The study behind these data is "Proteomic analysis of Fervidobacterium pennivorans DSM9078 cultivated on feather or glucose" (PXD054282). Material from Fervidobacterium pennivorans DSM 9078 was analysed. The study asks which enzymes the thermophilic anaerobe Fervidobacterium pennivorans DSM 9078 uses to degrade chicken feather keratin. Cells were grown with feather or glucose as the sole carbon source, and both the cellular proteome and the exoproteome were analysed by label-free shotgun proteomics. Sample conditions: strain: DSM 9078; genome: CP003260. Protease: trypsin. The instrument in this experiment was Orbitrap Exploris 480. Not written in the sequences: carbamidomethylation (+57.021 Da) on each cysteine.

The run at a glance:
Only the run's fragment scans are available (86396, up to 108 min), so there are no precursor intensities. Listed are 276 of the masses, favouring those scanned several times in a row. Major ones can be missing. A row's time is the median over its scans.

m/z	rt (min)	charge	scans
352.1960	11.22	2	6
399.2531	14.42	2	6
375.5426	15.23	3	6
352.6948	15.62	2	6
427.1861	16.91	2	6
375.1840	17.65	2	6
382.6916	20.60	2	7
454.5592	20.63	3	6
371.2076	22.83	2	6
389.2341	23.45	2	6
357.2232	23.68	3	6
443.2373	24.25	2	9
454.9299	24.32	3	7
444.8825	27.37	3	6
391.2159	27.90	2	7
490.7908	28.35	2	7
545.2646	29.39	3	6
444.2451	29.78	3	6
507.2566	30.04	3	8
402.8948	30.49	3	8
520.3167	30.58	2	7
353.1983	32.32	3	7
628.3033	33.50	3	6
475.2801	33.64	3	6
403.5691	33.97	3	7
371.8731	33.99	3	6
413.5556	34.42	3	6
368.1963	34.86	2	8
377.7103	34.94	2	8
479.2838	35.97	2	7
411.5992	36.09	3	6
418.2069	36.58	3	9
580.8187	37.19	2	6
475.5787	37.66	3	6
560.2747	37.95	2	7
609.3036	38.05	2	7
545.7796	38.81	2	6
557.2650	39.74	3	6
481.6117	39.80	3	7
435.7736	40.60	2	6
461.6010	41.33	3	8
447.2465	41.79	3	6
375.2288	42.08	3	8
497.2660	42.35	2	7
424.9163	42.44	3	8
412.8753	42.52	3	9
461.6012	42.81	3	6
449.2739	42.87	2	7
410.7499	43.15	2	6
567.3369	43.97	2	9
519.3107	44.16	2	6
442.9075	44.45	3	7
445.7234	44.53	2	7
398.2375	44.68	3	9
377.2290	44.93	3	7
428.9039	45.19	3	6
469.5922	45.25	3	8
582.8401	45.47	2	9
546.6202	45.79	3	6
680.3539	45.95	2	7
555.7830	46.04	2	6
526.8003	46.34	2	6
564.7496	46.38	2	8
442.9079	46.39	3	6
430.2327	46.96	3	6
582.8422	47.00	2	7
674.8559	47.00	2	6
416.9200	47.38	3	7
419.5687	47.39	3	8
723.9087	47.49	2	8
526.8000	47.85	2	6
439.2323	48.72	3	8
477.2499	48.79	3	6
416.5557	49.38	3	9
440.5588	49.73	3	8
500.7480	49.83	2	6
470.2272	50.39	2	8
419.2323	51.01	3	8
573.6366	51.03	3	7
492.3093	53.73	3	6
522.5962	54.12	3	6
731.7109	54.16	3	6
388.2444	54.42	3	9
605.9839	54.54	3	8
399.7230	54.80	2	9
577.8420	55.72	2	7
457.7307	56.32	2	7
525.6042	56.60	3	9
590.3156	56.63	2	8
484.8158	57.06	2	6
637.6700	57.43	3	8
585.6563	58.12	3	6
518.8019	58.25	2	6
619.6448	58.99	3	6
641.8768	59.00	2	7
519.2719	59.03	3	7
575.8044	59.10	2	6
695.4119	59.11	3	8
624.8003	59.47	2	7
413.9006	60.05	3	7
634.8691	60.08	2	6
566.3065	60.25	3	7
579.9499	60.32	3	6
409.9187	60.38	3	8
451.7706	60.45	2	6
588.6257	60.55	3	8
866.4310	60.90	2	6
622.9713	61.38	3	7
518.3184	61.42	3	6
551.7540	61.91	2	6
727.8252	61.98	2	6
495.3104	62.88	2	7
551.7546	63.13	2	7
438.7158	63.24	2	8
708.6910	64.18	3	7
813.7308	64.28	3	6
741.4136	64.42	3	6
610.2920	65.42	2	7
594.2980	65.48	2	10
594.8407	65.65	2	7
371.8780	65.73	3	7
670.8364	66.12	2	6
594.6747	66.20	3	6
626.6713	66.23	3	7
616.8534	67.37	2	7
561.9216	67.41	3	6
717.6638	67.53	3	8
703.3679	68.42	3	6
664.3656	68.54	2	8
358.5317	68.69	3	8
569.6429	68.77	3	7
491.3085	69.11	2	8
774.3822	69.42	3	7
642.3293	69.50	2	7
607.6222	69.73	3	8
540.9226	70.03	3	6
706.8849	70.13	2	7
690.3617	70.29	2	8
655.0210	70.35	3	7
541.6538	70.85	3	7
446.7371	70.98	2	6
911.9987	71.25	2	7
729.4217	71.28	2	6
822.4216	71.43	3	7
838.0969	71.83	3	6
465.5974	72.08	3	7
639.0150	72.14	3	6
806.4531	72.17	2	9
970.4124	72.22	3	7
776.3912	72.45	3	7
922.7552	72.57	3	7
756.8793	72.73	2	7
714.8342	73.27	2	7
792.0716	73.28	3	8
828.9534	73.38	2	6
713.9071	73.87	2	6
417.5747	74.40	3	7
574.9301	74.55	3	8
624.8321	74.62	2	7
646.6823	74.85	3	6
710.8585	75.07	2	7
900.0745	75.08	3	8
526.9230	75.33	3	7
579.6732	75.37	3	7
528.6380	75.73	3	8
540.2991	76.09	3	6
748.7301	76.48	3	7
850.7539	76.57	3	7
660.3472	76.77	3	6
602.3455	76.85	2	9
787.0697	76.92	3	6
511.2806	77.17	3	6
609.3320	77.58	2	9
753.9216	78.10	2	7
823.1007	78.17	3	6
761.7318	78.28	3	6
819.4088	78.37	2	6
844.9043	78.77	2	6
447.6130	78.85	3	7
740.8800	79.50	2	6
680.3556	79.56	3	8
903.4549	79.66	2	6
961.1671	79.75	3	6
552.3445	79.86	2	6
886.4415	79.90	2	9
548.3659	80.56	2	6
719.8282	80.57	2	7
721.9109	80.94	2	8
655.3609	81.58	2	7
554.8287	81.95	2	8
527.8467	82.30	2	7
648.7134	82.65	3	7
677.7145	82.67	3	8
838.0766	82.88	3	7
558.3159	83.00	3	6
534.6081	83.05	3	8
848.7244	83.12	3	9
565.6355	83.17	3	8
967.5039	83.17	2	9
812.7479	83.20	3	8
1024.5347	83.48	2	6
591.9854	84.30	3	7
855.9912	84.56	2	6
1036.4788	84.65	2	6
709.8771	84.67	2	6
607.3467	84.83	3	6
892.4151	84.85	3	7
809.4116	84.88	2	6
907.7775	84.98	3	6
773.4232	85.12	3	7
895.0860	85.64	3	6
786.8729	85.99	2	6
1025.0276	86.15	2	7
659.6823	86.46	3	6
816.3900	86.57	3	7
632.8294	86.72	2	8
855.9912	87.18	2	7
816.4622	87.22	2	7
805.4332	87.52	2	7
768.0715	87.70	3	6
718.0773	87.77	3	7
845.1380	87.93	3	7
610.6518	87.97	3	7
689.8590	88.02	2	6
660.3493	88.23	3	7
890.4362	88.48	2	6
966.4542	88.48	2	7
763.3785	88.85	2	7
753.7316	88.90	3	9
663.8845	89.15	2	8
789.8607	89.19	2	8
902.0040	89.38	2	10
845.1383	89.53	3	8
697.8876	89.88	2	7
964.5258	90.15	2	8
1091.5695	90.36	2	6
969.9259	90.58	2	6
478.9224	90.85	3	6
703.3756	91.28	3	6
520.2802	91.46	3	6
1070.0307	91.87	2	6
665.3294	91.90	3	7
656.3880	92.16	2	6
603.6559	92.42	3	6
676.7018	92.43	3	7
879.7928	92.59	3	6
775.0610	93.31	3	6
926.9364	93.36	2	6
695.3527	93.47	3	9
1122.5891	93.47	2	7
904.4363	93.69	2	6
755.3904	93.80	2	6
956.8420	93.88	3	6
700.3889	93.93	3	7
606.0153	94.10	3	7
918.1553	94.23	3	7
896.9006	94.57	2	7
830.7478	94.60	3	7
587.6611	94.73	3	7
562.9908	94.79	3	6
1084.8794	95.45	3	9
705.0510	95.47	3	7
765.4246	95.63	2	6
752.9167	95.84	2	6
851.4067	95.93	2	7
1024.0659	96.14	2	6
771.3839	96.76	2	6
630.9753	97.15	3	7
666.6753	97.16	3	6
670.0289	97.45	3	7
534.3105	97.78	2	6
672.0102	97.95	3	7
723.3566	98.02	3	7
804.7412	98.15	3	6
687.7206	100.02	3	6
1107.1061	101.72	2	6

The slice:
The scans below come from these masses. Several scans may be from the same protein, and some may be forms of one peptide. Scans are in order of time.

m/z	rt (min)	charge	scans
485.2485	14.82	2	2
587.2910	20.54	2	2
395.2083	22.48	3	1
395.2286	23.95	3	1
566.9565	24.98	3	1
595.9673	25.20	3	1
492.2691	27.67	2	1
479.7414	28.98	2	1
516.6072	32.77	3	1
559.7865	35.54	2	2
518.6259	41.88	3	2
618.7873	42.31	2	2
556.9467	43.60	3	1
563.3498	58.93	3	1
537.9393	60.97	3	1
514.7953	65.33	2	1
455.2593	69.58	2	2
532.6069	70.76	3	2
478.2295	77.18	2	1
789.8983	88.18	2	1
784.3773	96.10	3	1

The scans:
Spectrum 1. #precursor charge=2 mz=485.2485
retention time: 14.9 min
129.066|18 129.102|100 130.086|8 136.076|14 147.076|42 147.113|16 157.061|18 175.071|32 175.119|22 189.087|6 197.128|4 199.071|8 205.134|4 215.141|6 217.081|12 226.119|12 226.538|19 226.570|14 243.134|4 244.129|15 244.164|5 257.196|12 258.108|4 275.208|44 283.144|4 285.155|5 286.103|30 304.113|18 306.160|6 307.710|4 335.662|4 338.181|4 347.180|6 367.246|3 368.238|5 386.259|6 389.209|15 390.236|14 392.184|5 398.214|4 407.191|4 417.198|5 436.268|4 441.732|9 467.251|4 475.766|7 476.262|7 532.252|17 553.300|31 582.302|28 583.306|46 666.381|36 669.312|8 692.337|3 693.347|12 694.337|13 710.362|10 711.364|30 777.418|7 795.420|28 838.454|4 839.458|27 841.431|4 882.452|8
Top candidate: SSELYDKK
Chance of being right: 0.99
Protein: Cellobiose phosphorylase (Ferpe_0439, H9UAN6)
Fragment matches: {"y1-H2O": 129.102, "y2": 275.208, "a2": 147.076, "y5": 666.381, "b2": 175.071, "y4": 553.300, "b3-H2O": 286.103, "y6": 795.420, "b2-H2O": 157.061, "b3": 304.113, "y1": 147.113, "y6-H2O^2": 389.209, "int(DK)": 244.129, "imm. Y": 136.076, "y3": 390.236, "y2-H2O": 257.196, "int(SE)": 217.081, "y7^2": 441.732, "y7": 882.452, "y1-NH3": 130.086, "int(SE-H2O)": 199.071, "y6-H2O": 777.418, "int(SE-CO)": 189.087, "int(EL-CO)": 215.141, "int(LYD)": 392.184, "b4": 417.198, "int(EL)": 243.134, "int(YDK)": 407.191, "y6^2": 398.214}

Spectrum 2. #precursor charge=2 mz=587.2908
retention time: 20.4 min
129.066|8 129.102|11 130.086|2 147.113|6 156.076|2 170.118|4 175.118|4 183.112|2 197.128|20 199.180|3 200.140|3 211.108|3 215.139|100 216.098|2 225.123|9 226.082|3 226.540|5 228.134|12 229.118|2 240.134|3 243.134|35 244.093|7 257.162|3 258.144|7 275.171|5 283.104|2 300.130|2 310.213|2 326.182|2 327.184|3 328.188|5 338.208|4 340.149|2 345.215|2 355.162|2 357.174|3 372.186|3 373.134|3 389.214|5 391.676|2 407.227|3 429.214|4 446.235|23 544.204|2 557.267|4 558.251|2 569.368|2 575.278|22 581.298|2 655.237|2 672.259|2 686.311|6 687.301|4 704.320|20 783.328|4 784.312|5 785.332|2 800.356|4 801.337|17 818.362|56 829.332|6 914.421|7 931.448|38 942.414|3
Top candidate: EIINEEGNQK
Chance of being right: 0.99
Protein: Cellobiose phosphorylase (Ferpe_0439, H9UAN6)
Fragment matches: {"a2": 215.139, "y7": 818.362, "y8": 931.448, "b2": 243.134, "y4": 446.235, "y5": 575.278, "y6": 704.320, "y7-NH3": 801.337, "int(IN)": 228.134, "y1-H2O": 129.102, "b2-H2O": 225.123, "y2-NH3": 258.144, "int(NE)": 244.093, "y8-NH3": 914.421, "y6-H2O": 686.311, "y1": 147.113, "y2": 275.171, "y3": 389.214, "y5-H2O": 557.267, "b3-H2O": 338.208, "y6-NH3": 687.301, "y7-H2O": 800.356, "int(NE-H2O)": 226.082, "y2-H2O": 257.162, "int(INE)": 357.174, "int(NEE)": 373.134, "int(IN-CO)": 200.140, "y3-NH3": 372.186, "b5-H2O": 581.298, "int(GNQ)": 300.130, "y5-NH3": 558.251, "y1-NH3": 130.086, "int(NE-CO)": 216.098}

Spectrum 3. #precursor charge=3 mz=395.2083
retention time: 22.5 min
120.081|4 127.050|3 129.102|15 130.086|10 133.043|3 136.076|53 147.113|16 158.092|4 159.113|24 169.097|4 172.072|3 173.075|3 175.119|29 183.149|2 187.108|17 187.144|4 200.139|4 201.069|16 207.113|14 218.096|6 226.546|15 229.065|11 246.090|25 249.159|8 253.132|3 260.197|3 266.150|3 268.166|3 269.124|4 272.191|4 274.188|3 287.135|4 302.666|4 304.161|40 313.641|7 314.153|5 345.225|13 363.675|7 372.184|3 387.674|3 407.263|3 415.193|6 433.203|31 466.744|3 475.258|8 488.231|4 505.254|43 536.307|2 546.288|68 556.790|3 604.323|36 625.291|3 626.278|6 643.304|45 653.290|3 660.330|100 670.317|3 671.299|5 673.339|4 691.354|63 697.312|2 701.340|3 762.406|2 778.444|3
Top candidate: AYGNNKEFIK
Chance of being right: 0.90
Protein: Cellobiose phosphorylase (Ferpe_0439, H9UAN6)
Fragment matches: {"imm. Y": 136.076, "y1": 147.113, "y1-H2O": 129.102, "a2": 207.113, "y1-NH3": 130.086, "y8^2": 475.258, "imm. F": 120.081, "y6": 778.444, "y9^2": 556.790, "y2": 260.197, "y8-NH3^2": 466.744, "y3": 407.263, "y4": 536.307}

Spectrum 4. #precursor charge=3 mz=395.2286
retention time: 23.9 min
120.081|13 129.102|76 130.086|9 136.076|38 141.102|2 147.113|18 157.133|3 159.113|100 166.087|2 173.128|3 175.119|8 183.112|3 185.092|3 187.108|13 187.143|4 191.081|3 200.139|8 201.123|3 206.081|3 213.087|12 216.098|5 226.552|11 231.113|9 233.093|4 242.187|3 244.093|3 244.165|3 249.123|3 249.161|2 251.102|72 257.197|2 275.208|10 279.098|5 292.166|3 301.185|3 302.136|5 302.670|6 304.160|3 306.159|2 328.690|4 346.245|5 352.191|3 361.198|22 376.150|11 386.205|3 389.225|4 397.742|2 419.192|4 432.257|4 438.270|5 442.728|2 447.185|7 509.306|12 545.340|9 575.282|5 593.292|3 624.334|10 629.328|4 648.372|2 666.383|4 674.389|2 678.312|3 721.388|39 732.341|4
Top candidate: EFIKEVYKK
Chance of being right: 0.99
Protein: Cellobiose phosphorylase (Ferpe_0439, H9UAN6)
Fragment matches: {"y1-H2O": 129.102, "imm. Y": 136.076, "y1": 147.113, "imm. F": 120.081, "y2": 275.208, "y1-NH3": 130.086, "y3": 438.270, "p-H2O^3": 389.225, "b5-H2O": 629.328, "y5": 666.383, "a2": 249.123, "y2-H2O": 257.197, "y6^2": 397.742, "y5-H2O": 648.372}

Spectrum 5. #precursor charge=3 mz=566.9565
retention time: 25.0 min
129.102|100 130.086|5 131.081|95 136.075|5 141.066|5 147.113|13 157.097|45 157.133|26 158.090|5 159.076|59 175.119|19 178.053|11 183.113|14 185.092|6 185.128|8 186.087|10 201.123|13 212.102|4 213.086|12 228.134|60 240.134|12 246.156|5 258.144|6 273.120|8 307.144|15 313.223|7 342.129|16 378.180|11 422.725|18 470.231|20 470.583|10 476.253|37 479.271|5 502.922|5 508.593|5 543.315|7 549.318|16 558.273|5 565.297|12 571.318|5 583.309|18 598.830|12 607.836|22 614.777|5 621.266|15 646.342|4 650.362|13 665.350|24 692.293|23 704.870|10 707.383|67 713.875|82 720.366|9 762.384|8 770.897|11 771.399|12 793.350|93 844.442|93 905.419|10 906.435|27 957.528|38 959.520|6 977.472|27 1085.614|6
Top candidate: SANPDEKIHGTGFVAR
Chance of being right: 0.99
Protein: Cellobiose phosphorylase (Ferpe_0439, H9UAN6)
Fragment matches: {"a2": 131.081, "y8": 844.442, "y13^2": 713.875, "y7": 707.383, "b2": 159.076, "y9": 957.528, "y13^3": 476.253, "y12^2": 665.350, "y11^2": 607.836, "y1": 175.119, "y8^2": 422.725, "int(PDEKI)": 583.309, "y5": 549.318, "int(PDE)": 342.129, "y6": 650.362, "int(PD)": 213.086, "y11-H2O^2": 598.830, "int(EK-H2O)": 240.134, "y14^2+i": 771.399, "y14^2": 770.897, "int(AN)": 186.087, "y13-H2O^2": 704.870, "int(PDEKIH)": 720.366, "b3": 273.120, "y14-NH3^2": 762.384, "y10^2": 543.315, "int(EK)": 258.144, "int(PD-CO)": 185.092, "y10": 1085.614, "y9^2": 479.271, "y1-NH3": 158.090, "y2": 246.156, "b2-H2O": 141.066, "int(NP)": 212.102}

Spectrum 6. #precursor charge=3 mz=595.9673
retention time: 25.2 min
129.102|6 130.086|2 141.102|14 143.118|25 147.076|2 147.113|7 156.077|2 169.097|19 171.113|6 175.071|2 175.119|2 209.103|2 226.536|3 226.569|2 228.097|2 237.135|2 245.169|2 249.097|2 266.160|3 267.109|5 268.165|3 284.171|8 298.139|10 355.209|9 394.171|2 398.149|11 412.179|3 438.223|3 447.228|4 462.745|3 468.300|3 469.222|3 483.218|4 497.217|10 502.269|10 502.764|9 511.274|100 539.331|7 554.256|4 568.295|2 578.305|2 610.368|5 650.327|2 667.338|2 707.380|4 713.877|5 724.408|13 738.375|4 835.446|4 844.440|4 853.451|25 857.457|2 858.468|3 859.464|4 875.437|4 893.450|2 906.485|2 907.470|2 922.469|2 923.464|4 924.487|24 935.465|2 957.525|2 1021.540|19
Compared with scan 5, this peptide measures about 87.03 Da heavier. Shared peaks include scan 5's y1, y7, y8, y9 and y13^2.
Top candidate: SSANPDEKIHGTGFVAR
Chance of being right: 0.90
Protein: Cellobiose phosphorylase (Ferpe_0439, H9UAN6)
Fragment matches: {"y13^2": 713.877, "y8": 844.440, "y7": 707.380, "p^2": 893.450, "a2": 147.076, "b3-H2O": 228.097, "b2": 175.071, "y1": 175.119, "y9": 957.525}

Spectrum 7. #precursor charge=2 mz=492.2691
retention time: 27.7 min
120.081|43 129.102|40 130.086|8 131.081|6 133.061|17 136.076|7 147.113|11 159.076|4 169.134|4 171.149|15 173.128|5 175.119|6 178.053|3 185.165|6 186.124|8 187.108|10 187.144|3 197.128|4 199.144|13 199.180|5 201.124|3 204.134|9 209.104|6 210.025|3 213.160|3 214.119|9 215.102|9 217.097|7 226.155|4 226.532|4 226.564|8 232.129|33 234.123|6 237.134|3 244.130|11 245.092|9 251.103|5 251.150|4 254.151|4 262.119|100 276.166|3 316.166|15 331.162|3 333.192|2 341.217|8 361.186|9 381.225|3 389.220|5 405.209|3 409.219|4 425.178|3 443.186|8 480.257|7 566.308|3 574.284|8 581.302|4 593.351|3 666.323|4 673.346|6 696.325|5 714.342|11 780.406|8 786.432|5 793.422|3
Top candidate: RYVFVDGK
Chance of being right: 0.98
Protein: Cellobiose phosphorylase (Ferpe_0439, H9UAN6)
Fragment matches: {"imm. F": 120.081, "y1-H2O": 129.102, "y1": 147.113, "y2-NH3": 187.108, "y2": 204.134, "b6": 780.406, "y1-NH3": 130.086, "y2-H2O": 186.124, "imm. Y": 136.076, "y7-H2O^2": 405.209, "b4": 566.308, "b5^2": 333.192}

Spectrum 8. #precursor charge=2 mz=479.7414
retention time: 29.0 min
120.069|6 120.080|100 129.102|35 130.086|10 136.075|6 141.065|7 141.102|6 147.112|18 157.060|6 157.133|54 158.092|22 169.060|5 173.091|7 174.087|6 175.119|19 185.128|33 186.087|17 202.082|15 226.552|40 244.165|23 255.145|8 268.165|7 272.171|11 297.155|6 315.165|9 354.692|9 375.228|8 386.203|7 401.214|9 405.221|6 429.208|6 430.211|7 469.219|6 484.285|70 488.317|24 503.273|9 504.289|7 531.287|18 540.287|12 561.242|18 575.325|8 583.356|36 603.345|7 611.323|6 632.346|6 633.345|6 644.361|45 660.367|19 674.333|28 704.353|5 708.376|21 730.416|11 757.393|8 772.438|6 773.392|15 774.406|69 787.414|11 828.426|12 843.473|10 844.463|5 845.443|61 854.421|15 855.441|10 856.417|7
Top candidate: NAECVLPR
Chance of being right: 0.75
Protein: Cellobiose phosphorylase (Ferpe_0439, H9UAN6), if the peptide is right
Fragment matches: {"a2": 158.092, "y1": 175.119, "b2": 186.087, "y6": 773.392, "y2": 272.171, "y2-NH3": 255.145, "b2-NH3": 169.060}

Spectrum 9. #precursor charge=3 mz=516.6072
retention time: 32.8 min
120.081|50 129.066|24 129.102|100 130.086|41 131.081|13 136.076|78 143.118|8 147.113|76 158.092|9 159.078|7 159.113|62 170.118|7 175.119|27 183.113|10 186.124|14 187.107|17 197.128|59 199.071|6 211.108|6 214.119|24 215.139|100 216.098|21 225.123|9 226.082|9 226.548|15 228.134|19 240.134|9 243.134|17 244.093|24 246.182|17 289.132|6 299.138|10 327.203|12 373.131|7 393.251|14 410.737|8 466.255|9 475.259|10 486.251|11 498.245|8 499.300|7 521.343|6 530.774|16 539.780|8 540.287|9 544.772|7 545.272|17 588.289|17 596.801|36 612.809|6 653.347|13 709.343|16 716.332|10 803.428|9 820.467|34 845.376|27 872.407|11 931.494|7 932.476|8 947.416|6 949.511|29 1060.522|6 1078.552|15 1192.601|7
Compared with scan 2, the neutral mass is about 374.23 Da heavier. Shared peaks include that scan's b2 and y1. Shifted by that mass: scan 2's y4 to 820.467 (y7 here), y5 to 949.511 (y8 here), y6 to 1078.552 (y9 here), y7 to 1192.601 (y10 here).
Top candidate: EIINEEGNQKFVK
Chance of being right: 0.99
Protein: Cellobiose phosphorylase (Ferpe_0439, H9UAN6)
Fragment matches: {"y1-H2O": 129.102, "a2": 215.139, "y1": 147.113, "y3^2": 197.128, "imm. F": 120.081, "y1-NH3": 130.086, "y10^2": 596.801, "y7": 820.467, "y8": 949.511, "int(NE)": 244.093, "int(NE-CO)": 216.098, "int(IN)": 228.134, "b2": 243.134, "y2": 246.182, "y10-NH3^2": 588.289, "y9-H2O^2": 530.774, "y9": 1078.552, "y3": 393.251, "y11^2": 653.347, "y8^2": 475.259, "int(NE-H2O)": 226.082, "y8-H2O^2": 466.255, "b2-H2O": 225.123, "y9^2": 539.780, "y7^2": 410.737, "y8-NH3": 932.476, "y10": 1192.601, "y8-H2O": 931.494, "y4": 521.343}

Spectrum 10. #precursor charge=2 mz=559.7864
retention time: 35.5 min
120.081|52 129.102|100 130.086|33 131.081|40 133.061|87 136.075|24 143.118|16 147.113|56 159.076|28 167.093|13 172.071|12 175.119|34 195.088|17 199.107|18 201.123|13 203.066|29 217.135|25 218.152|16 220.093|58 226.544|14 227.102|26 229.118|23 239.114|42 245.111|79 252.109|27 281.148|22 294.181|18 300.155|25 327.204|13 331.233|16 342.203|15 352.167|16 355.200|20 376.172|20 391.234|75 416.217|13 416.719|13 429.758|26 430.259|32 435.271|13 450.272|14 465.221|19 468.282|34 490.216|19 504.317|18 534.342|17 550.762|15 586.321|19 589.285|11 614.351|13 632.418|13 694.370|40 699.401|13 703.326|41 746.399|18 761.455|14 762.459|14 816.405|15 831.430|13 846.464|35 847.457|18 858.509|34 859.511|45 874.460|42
Top candidate: SALDKAIAESN
Chance of being right: 0.99
Protein: Cellobiose phosphorylase (Ferpe_0439, H9UAN6)
Fragment matches: {"y1": 133.061, "y2": 220.093, "a2": 131.081, "y2-NH3": 203.066, "b2": 159.076, "b6": 586.321, "b7": 699.401}

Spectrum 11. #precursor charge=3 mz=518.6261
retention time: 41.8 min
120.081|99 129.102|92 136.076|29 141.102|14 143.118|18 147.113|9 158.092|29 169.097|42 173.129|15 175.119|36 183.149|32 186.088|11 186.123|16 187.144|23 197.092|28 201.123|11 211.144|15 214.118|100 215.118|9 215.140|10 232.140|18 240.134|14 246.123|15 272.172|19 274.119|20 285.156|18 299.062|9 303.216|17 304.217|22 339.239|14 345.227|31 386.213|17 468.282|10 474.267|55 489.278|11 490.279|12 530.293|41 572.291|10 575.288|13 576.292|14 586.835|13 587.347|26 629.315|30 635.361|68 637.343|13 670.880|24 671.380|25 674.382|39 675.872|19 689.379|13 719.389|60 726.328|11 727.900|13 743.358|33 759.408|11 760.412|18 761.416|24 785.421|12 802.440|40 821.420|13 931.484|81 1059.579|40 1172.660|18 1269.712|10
Top candidate: VNAPLKEQSIEIGR
Chance of being right: 0.99
Protein: Cellobiose phosphorylase (Ferpe_0439, H9UAN6)
Fragment matches: {"b2": 214.118, "y8": 931.484, "y11^2": 635.361, "y13-NH3^2": 719.389, "y4": 474.267, "int(AP)": 169.097, "y9^2": 530.293, "y9": 1059.579, "y7": 802.440, "y6": 674.382, "y1": 175.119, "int(PL-CO)": 183.149, "y3": 345.227, "y1-NH3": 158.092, "b2-NH3": 197.092, "y5": 587.347, "y12^2+i": 671.380, "y12^2": 670.880, "y10": 1172.660, "b3": 285.156, "y2": 232.140, "a2": 186.123, "int(PL)": 211.144, "int(SI-CO)": 173.129, "int(AP-CO)": 141.102, "int(PLK)": 339.239, "y13^2": 727.900, "y10^2": 586.835, "y7-NH3": 785.421, "int(NA)": 186.088, "int(SI)": 201.123, "int(PLKE)": 468.282, "y11": 1269.712}

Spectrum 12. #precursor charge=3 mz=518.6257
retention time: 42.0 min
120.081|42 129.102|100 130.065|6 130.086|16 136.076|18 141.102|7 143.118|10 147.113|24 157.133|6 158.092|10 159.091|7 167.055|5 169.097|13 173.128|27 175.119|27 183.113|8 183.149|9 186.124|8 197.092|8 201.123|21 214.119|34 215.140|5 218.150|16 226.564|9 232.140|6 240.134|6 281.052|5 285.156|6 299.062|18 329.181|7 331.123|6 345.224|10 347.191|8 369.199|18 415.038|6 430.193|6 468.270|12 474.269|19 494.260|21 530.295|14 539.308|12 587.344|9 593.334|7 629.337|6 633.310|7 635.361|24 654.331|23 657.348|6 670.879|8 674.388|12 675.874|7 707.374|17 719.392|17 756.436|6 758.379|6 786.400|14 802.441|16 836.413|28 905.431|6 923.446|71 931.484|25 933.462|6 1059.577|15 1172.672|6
The same precursor as scan 11 and at about the same time. Recurring here: that scan's y6, y7, y8, y9, y9^2, y10, y11^2 and y12^2.
Top candidate: VNAPLKEQSIEIGR
Chance of being right: 0.99
Protein: Cellobiose phosphorylase (Ferpe_0439, H9UAN6)
Fragment matches: {"b2": 214.119, "y1": 175.119, "y8": 931.484, "y11^2": 635.361, "y4": 474.269, "y13-NH3^2": 719.392, "y7": 802.441, "y9": 1059.577, "y9^2": 530.295, "y6": 674.388, "y1-NH3": 158.092, "y3": 345.224, "b2-NH3": 197.092, "a2": 186.124, "y12^2": 670.879, "y6-NH3^2": 329.181, "b3": 285.156, "y2": 232.140, "y10": 1172.672}
Likely also present: ISENVFEAK (2+, m/z 518.77): y1 147.113, b2 201.123, y2 218.150, y3 347.191, y4 494.260, y5 593.334, y6 707.374, y7 836.413, y8 923.446

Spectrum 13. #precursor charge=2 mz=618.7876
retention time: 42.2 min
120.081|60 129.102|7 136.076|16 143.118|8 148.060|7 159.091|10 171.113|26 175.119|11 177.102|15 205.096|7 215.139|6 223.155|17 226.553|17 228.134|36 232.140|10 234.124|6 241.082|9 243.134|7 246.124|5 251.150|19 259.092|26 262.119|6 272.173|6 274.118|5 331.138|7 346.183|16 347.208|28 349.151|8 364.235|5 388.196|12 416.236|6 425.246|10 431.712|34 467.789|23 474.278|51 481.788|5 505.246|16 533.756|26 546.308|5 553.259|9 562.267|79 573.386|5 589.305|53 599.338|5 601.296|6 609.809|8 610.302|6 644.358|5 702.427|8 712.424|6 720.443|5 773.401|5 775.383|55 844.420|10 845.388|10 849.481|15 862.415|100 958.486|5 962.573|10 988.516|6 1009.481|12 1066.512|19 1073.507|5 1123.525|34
Top candidate: YDNAECVLPR
Chance of being right: 0.90
Protein: Cellobiose phosphorylase (Ferpe_0439, H9UAN6)
Fragment matches: {"imm. Y": 136.076, "y1": 175.119, "y2": 272.173, "y5": 644.358, "y6": 773.401, "y8": 958.486, "y9": 1073.507}

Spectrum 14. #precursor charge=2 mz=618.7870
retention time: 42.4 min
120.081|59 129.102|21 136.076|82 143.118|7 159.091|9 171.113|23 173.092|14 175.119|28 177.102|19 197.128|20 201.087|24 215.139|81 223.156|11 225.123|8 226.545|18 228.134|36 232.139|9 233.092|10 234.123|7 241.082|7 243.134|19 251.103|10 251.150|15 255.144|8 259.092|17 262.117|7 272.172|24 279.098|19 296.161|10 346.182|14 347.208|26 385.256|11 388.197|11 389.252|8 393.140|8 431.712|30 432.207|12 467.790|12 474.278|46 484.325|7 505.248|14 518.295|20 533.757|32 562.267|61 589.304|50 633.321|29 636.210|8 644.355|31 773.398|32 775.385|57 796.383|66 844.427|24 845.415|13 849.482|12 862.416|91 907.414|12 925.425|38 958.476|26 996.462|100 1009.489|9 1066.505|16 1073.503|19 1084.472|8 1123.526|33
Same precursor as scan 13 and at about the same time. Shared peaks include scan 13's y1, y2, y5, y6, y8 and y9.
Top candidate: YDNAECVLPR
Chance of being right: 0.99
Protein: Cellobiose phosphorylase (Ferpe_0439, H9UAN6)
Fragment matches: {"imm. Y": 136.076, "y6": 773.398, "y5": 644.355, "y1": 175.119, "y8": 958.476, "y2": 272.172, "y7": 844.427, "b2": 279.098, "y9": 1073.503, "y3": 385.256, "a2": 251.103, "b3": 393.140, "y2-NH3": 255.144, "y4": 484.325}

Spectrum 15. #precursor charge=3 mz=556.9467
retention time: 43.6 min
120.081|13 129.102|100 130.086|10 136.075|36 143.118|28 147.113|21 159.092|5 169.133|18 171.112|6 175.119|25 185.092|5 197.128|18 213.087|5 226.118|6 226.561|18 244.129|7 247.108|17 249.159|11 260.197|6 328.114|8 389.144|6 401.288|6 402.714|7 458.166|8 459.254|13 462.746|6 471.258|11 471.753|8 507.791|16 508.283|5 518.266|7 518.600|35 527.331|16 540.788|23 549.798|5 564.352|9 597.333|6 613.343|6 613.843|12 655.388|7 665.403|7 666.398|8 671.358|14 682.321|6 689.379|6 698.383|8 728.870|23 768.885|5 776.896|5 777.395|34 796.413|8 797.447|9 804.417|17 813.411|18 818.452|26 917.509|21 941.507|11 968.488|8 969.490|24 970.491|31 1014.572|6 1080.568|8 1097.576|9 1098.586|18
Top candidate: [Gln->pyro-Glu]-QYNSLYLDEEKKR
Chance of being right: 0.99
Protein: Cellobiose phosphorylase (Ferpe_0439, H9UAN6)
Fragment matches: {"imm. Y": 136.075, "y1": 175.119, "y8^2": 540.788, "y7": 917.509, "a2": 247.108, "y6": 804.417, "y7^2": 459.254, "b4-H2O": 458.166, "y8": 1080.568, "y6^2": 402.714, "y9^2": 597.333, "b3": 389.144}
Likely also present: IPDDKKGDMTYILR (3+, m/z 555.63): y3 401.288, y4 564.352, y5 665.403, y8 968.488

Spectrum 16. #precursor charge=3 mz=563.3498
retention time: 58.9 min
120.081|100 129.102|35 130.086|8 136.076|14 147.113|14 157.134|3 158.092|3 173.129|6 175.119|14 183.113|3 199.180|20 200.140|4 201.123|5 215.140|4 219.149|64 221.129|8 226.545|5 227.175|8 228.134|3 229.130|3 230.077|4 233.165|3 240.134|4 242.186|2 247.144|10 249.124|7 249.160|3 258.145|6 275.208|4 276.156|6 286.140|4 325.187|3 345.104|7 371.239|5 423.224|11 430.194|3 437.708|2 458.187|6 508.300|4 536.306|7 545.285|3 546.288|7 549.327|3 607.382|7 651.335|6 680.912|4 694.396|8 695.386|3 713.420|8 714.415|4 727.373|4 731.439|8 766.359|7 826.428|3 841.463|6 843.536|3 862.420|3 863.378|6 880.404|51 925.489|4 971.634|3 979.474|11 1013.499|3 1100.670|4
Top candidate: LLTFIEKENIVLKK
Chance of being right: 0.99
Protein: Cellobiose phosphorylase (Ferpe_0439, H9UAN6)
Fragment matches: {"imm. F": 120.081, "y1-H2O": 129.102, "a2": 199.180, "y1": 147.113, "y12^2": 731.439, "b2": 227.175, "y1-NH3": 130.086, "y10^2": 607.382, "y9": 1100.670, "y2": 275.208, "y11^2": 680.912, "y7": 843.536, "y8": 971.634}

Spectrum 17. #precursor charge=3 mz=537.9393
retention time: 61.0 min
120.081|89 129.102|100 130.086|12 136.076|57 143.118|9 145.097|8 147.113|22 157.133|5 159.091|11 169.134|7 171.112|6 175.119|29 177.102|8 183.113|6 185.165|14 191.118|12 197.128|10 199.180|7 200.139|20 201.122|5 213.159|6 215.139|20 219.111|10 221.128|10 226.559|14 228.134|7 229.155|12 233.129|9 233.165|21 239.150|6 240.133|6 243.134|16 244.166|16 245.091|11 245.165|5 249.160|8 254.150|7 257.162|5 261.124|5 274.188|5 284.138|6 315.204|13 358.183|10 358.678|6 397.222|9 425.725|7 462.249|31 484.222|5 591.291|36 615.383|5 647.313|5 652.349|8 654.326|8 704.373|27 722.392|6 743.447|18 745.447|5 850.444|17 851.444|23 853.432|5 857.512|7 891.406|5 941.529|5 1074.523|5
Top candidate: QKPM[Oxidation]PYFLEGMVR
Chance of being right: 0.99
Protein: Cellobiose phosphorylase (Ferpe_0439, H9UAN6)
Fragment matches: {"b2-H2O^2": 120.081, "imm. Y": 136.076, "y5": 591.291, "y4": 462.249, "y1": 175.119, "y6": 704.373, "y7": 851.444, "b2-NH3": 240.133, "b2-H2O": 239.150, "b2": 257.162, "y2": 274.188, "b7-NH3": 891.406, "b4-NH3": 484.222}

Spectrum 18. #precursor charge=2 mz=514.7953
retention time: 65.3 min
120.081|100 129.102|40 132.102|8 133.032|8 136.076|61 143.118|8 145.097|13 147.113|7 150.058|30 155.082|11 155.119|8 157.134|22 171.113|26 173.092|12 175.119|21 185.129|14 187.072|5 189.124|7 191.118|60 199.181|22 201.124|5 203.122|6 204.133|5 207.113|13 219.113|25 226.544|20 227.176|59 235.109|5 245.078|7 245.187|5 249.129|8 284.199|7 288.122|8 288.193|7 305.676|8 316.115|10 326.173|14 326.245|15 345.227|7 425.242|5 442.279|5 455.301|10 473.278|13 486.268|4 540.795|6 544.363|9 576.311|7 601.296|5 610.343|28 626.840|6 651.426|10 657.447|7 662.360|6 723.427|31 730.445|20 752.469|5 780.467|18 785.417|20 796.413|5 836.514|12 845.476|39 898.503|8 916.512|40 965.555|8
Top candidate: KVNLPVEVM
Chance of being right: 0.65
Protein: Cellobiose phosphorylase (Ferpe_0439, H9UAN6), if the peptide is right
Fragment matches: {"y1": 150.058, "b7": 780.467, "b6": 651.426, "b4": 455.301, "y2": 249.129, "a7": 752.469}

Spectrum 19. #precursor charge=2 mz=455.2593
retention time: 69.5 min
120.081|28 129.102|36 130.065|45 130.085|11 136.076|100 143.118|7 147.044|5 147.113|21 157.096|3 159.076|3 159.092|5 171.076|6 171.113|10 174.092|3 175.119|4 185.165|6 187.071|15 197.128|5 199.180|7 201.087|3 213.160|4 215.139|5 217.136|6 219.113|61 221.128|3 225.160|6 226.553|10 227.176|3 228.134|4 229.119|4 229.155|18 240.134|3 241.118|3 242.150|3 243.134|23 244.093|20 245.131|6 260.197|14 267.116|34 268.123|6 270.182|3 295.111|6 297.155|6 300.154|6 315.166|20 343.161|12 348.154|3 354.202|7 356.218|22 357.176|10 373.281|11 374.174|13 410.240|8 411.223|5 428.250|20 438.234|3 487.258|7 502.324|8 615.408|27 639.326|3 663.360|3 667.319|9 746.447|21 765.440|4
Top candidate: YMLELIK
Chance of being right: 0.99
Protein: Cellobiose phosphorylase (Ferpe_0439, H9UAN6)
Fragment matches: {"imm. Y": 136.076, "y1-H2O": 129.102, "a2": 267.116, "y5": 615.408, "int(LEL)": 356.218, "y6": 746.447, "y1": 147.113, "y2": 260.197, "int(MLE)": 374.174, "y1-NH3": 130.085, "y3": 373.281, "y4": 502.324, "int(MLEL)": 487.258, "b2": 295.111}

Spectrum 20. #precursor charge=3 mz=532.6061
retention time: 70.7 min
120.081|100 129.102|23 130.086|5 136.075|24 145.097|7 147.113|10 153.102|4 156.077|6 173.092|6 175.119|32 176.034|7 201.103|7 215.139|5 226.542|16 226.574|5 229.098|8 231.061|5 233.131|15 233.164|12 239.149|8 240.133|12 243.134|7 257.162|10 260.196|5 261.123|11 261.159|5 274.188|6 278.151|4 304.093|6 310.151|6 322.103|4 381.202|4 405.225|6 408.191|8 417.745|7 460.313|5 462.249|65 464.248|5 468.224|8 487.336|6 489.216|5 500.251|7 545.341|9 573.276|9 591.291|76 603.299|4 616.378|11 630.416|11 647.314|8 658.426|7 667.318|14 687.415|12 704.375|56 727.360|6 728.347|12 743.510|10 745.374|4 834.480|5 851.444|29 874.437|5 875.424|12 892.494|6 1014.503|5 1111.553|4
Against scan 17, this peptide measures about 16.00 Da lighter. Recurring here: scan 17's b2, y1, y2, y4, y5, y6 and y7.
Top candidate: QKPMPYFLEGMVR
Chance of being right: 0.99
Protein: Cellobiose phosphorylase (Ferpe_0439, H9UAN6)
Fragment matches: {"b2-H2O^2": 120.081, "y5": 591.291, "y4": 462.249, "y6": 704.375, "y1": 175.119, "y7": 851.444, "imm. Y": 136.075, "int(PY-CO)": 233.131, "b2-NH3": 240.133, "b6-NH3": 728.347, "b7-NH3": 875.424, "int(FL-CO)": 233.164, "int(PY)": 261.123, "b2": 257.162, "y5-H2O": 573.276, "int(PYF)": 408.191, "int(PM)": 229.098, "b4-NH3": 468.224, "b2-H2O": 239.149, "int(PM-CO)": 201.103, "b4^2": 243.134, "b6-H2O": 727.360, "y2": 274.188, "y3": 405.225, "y8": 1014.503, "b7-H2O": 874.437, "int(PMPY)": 489.216, "int(FL)": 261.159, "b6": 745.374, "y9": 1111.553}

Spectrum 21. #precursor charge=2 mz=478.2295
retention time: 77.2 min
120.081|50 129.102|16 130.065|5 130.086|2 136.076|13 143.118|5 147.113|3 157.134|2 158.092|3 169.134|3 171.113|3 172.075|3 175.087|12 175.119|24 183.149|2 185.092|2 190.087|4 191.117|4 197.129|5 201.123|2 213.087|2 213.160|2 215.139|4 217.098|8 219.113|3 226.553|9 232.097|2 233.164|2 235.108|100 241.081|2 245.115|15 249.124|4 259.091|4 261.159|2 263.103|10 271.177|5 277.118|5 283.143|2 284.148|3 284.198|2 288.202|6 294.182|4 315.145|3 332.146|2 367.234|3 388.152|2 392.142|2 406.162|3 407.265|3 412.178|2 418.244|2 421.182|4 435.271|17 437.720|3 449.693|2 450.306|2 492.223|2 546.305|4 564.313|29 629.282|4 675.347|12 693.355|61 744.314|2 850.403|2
Top candidate: DFEEFLR
Chance of being right: 0.85
Protein: Cellobiose phosphorylase (Ferpe_0439, H9UAN6)
Fragment matches: {"a2": 235.108, "y5": 693.355, "imm. F": 120.081, "y4": 564.313, "y1": 175.119, "y3": 435.271, "y5-H2O": 675.347, "b2": 263.103, "y2": 288.202, "y2-NH3": 271.177, "int(FE)": 277.118, "int(FE-CO)": 249.124, "int(EE)": 259.091, "y4-H2O": 546.305, "int(FEE)": 406.162, "y1-NH3": 158.092, "int(FL-CO)": 233.164, "y3-NH3": 418.244, "int(FEE-H2O)": 388.152, "int(EE-H2O)": 241.081, "b3": 392.142, "int(FL)": 261.159}

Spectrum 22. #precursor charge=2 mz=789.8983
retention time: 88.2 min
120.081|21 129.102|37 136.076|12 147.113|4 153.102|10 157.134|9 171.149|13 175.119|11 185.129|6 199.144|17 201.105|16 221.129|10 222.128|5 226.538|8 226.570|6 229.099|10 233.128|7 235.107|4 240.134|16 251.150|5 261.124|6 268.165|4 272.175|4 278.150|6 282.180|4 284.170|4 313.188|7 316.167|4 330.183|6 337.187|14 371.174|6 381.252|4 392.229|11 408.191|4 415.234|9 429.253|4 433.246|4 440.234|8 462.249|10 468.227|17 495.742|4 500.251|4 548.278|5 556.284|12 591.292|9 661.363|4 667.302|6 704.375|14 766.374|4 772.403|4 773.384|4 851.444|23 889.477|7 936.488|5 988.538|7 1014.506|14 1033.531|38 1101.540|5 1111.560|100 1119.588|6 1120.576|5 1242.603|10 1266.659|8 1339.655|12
Relative to scan 20, this peptide measures about 17.01 Da lighter. Shared peaks include scan 20's y1, y4, y5, y6, y7, y8 and y9.
Top candidate: [Gln->pyro-Glu]-QKPMPYFLEGMVR
Chance of being right: 0.90
Protein: Cellobiose phosphorylase (Ferpe_0439, H9UAN6)
Fragment matches: {"y9": 1111.560, "y7": 851.444, "imm. F": 120.081, "b4": 468.227, "int(PM-CO)": 201.105, "b2": 240.134, "y8": 1014.506, "b3": 337.187, "y6": 704.375, "y11": 1339.655, "imm. Y": 136.076, "y9^2": 556.284, "y1": 175.119, "y4": 462.249, "int(PM)": 229.099, "y10": 1242.603, "y5": 591.292, "a4": 440.234, "int(PY-CO)": 233.128, "int(PY)": 261.124, "int(PYF)": 408.191}
Likely also present: VVFSLPGIVNYENK (2+, m/z 789.93): y1 147.113, b2 199.144, b4 433.246, y5 667.302, y6 766.374, y9 1033.531

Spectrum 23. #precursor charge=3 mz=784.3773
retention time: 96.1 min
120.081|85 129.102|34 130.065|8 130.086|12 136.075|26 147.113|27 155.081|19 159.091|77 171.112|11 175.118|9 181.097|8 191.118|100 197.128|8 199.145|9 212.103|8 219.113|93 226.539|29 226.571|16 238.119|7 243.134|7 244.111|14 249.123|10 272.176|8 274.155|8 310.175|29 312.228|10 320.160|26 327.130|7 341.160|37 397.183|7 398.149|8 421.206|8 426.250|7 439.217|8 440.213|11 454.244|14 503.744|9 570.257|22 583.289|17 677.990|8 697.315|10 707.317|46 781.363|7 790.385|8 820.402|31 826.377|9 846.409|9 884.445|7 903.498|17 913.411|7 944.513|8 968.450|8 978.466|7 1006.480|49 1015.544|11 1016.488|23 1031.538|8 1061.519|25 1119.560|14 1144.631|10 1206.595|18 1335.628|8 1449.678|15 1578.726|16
Top candidate: AFTPGWLENESIWLHMEYK
Chance of being right: 0.99
Protein: Cellobiose phosphorylase (Ferpe_0439, H9UAN6)
Fragment matches: {"a2": 191.118, "b2": 219.113, "imm. F": 120.081, "imm. W": 159.091, "y7": 1006.480, "y5": 707.317, "int(PGW)": 341.160, "y1-H2O": 129.102, "y6": 820.402, "y2": 310.175, "y1": 147.113, "b3": 320.160, "imm. Y": 136.075, "b9": 1016.488, "y4": 570.257, "int(PG)": 155.081, "y9": 1206.595, "int(PGWLE)": 583.289, "y12": 1578.726, "y11": 1449.678, "int(PGWL)": 454.244, "y8": 1119.560, "y1-NH3": 130.086, "int(FT)": 249.123, "y13^2": 846.409, "y7^2": 503.744, "y3": 439.217, "y3-H2O": 421.206, "y10": 1335.628, "y16^3": 677.990, "int(HME)": 398.149, "int(LE)": 243.134}

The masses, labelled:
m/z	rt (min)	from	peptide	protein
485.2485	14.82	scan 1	SSELYDKK	Cellobiose phosphorylase (H9UAN6)
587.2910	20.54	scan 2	EIINEEGNQK	Cellobiose phosphorylase (H9UAN6)
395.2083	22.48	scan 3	AYGNNKEFIK	Cellobiose phosphorylase (H9UAN6)
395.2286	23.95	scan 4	EFIKEVYKK	Cellobiose phosphorylase (H9UAN6)
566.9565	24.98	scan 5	SANPDEKIHGTGFVAR	Cellobiose phosphorylase (H9UAN6)
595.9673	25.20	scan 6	SSANPDEKIHGTGFVAR	Cellobiose phosphorylase (H9UAN6)
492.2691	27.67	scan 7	RYVFVDGK	Cellobiose phosphorylase (H9UAN6)
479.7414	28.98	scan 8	NAECVLPR (uncertain)	Cellobiose phosphorylase (H9UAN6), if the peptide is right
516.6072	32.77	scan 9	EIINEEGNQKFVK	Cellobiose phosphorylase (H9UAN6)
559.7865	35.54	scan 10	SALDKAIAESN	Cellobiose phosphorylase (H9UAN6)
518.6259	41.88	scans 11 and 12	VNAPLKEQSIEIGR	Cellobiose phosphorylase (H9UAN6)
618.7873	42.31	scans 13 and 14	YDNAECVLPR	Cellobiose phosphorylase (H9UAN6)
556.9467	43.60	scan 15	[Gln->pyro-Glu]-QYNSLYLDEEKKR	Cellobiose phosphorylase (H9UAN6)
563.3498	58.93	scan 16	LLTFIEKENIVLKK	Cellobiose phosphorylase (H9UAN6)
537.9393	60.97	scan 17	QKPM[Oxidation]PYFLEGMVR	Cellobiose phosphorylase (H9UAN6)
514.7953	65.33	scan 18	KVNLPVEVM (uncertain)	Cellobiose phosphorylase (H9UAN6), if the peptide is right
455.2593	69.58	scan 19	YMLELIK	Cellobiose phosphorylase (H9UAN6)
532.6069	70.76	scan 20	QKPMPYFLEGMVR	Cellobiose phosphorylase (H9UAN6)
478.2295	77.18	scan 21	DFEEFLR	Cellobiose phosphorylase (H9UAN6)
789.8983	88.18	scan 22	[Gln->pyro-Glu]-QKPMPYFLEGMVR	Cellobiose phosphorylase (H9UAN6)
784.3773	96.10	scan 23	AFTPGWLENESIWLHMEYK	Cellobiose phosphorylase (H9UAN6)

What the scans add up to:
- Scans 1, 2, 3, 4, 5, 6, 7, 9, 10, 11, 12, 13, 14, 15, 16, 17, 19, 20, 21, 22 and 23: 17 peptides of Cellobiose phosphorylase (Ferpe_0439, H9UAN6). These scans cover residues 492-512, 566-575, 578-585, 588-600, 773-783, 798-810, 816-828, 832-846, 849-856, 862-875, 878-903 and 940-956 of its 1074 residues. Scans 8 and 18 may belong here too.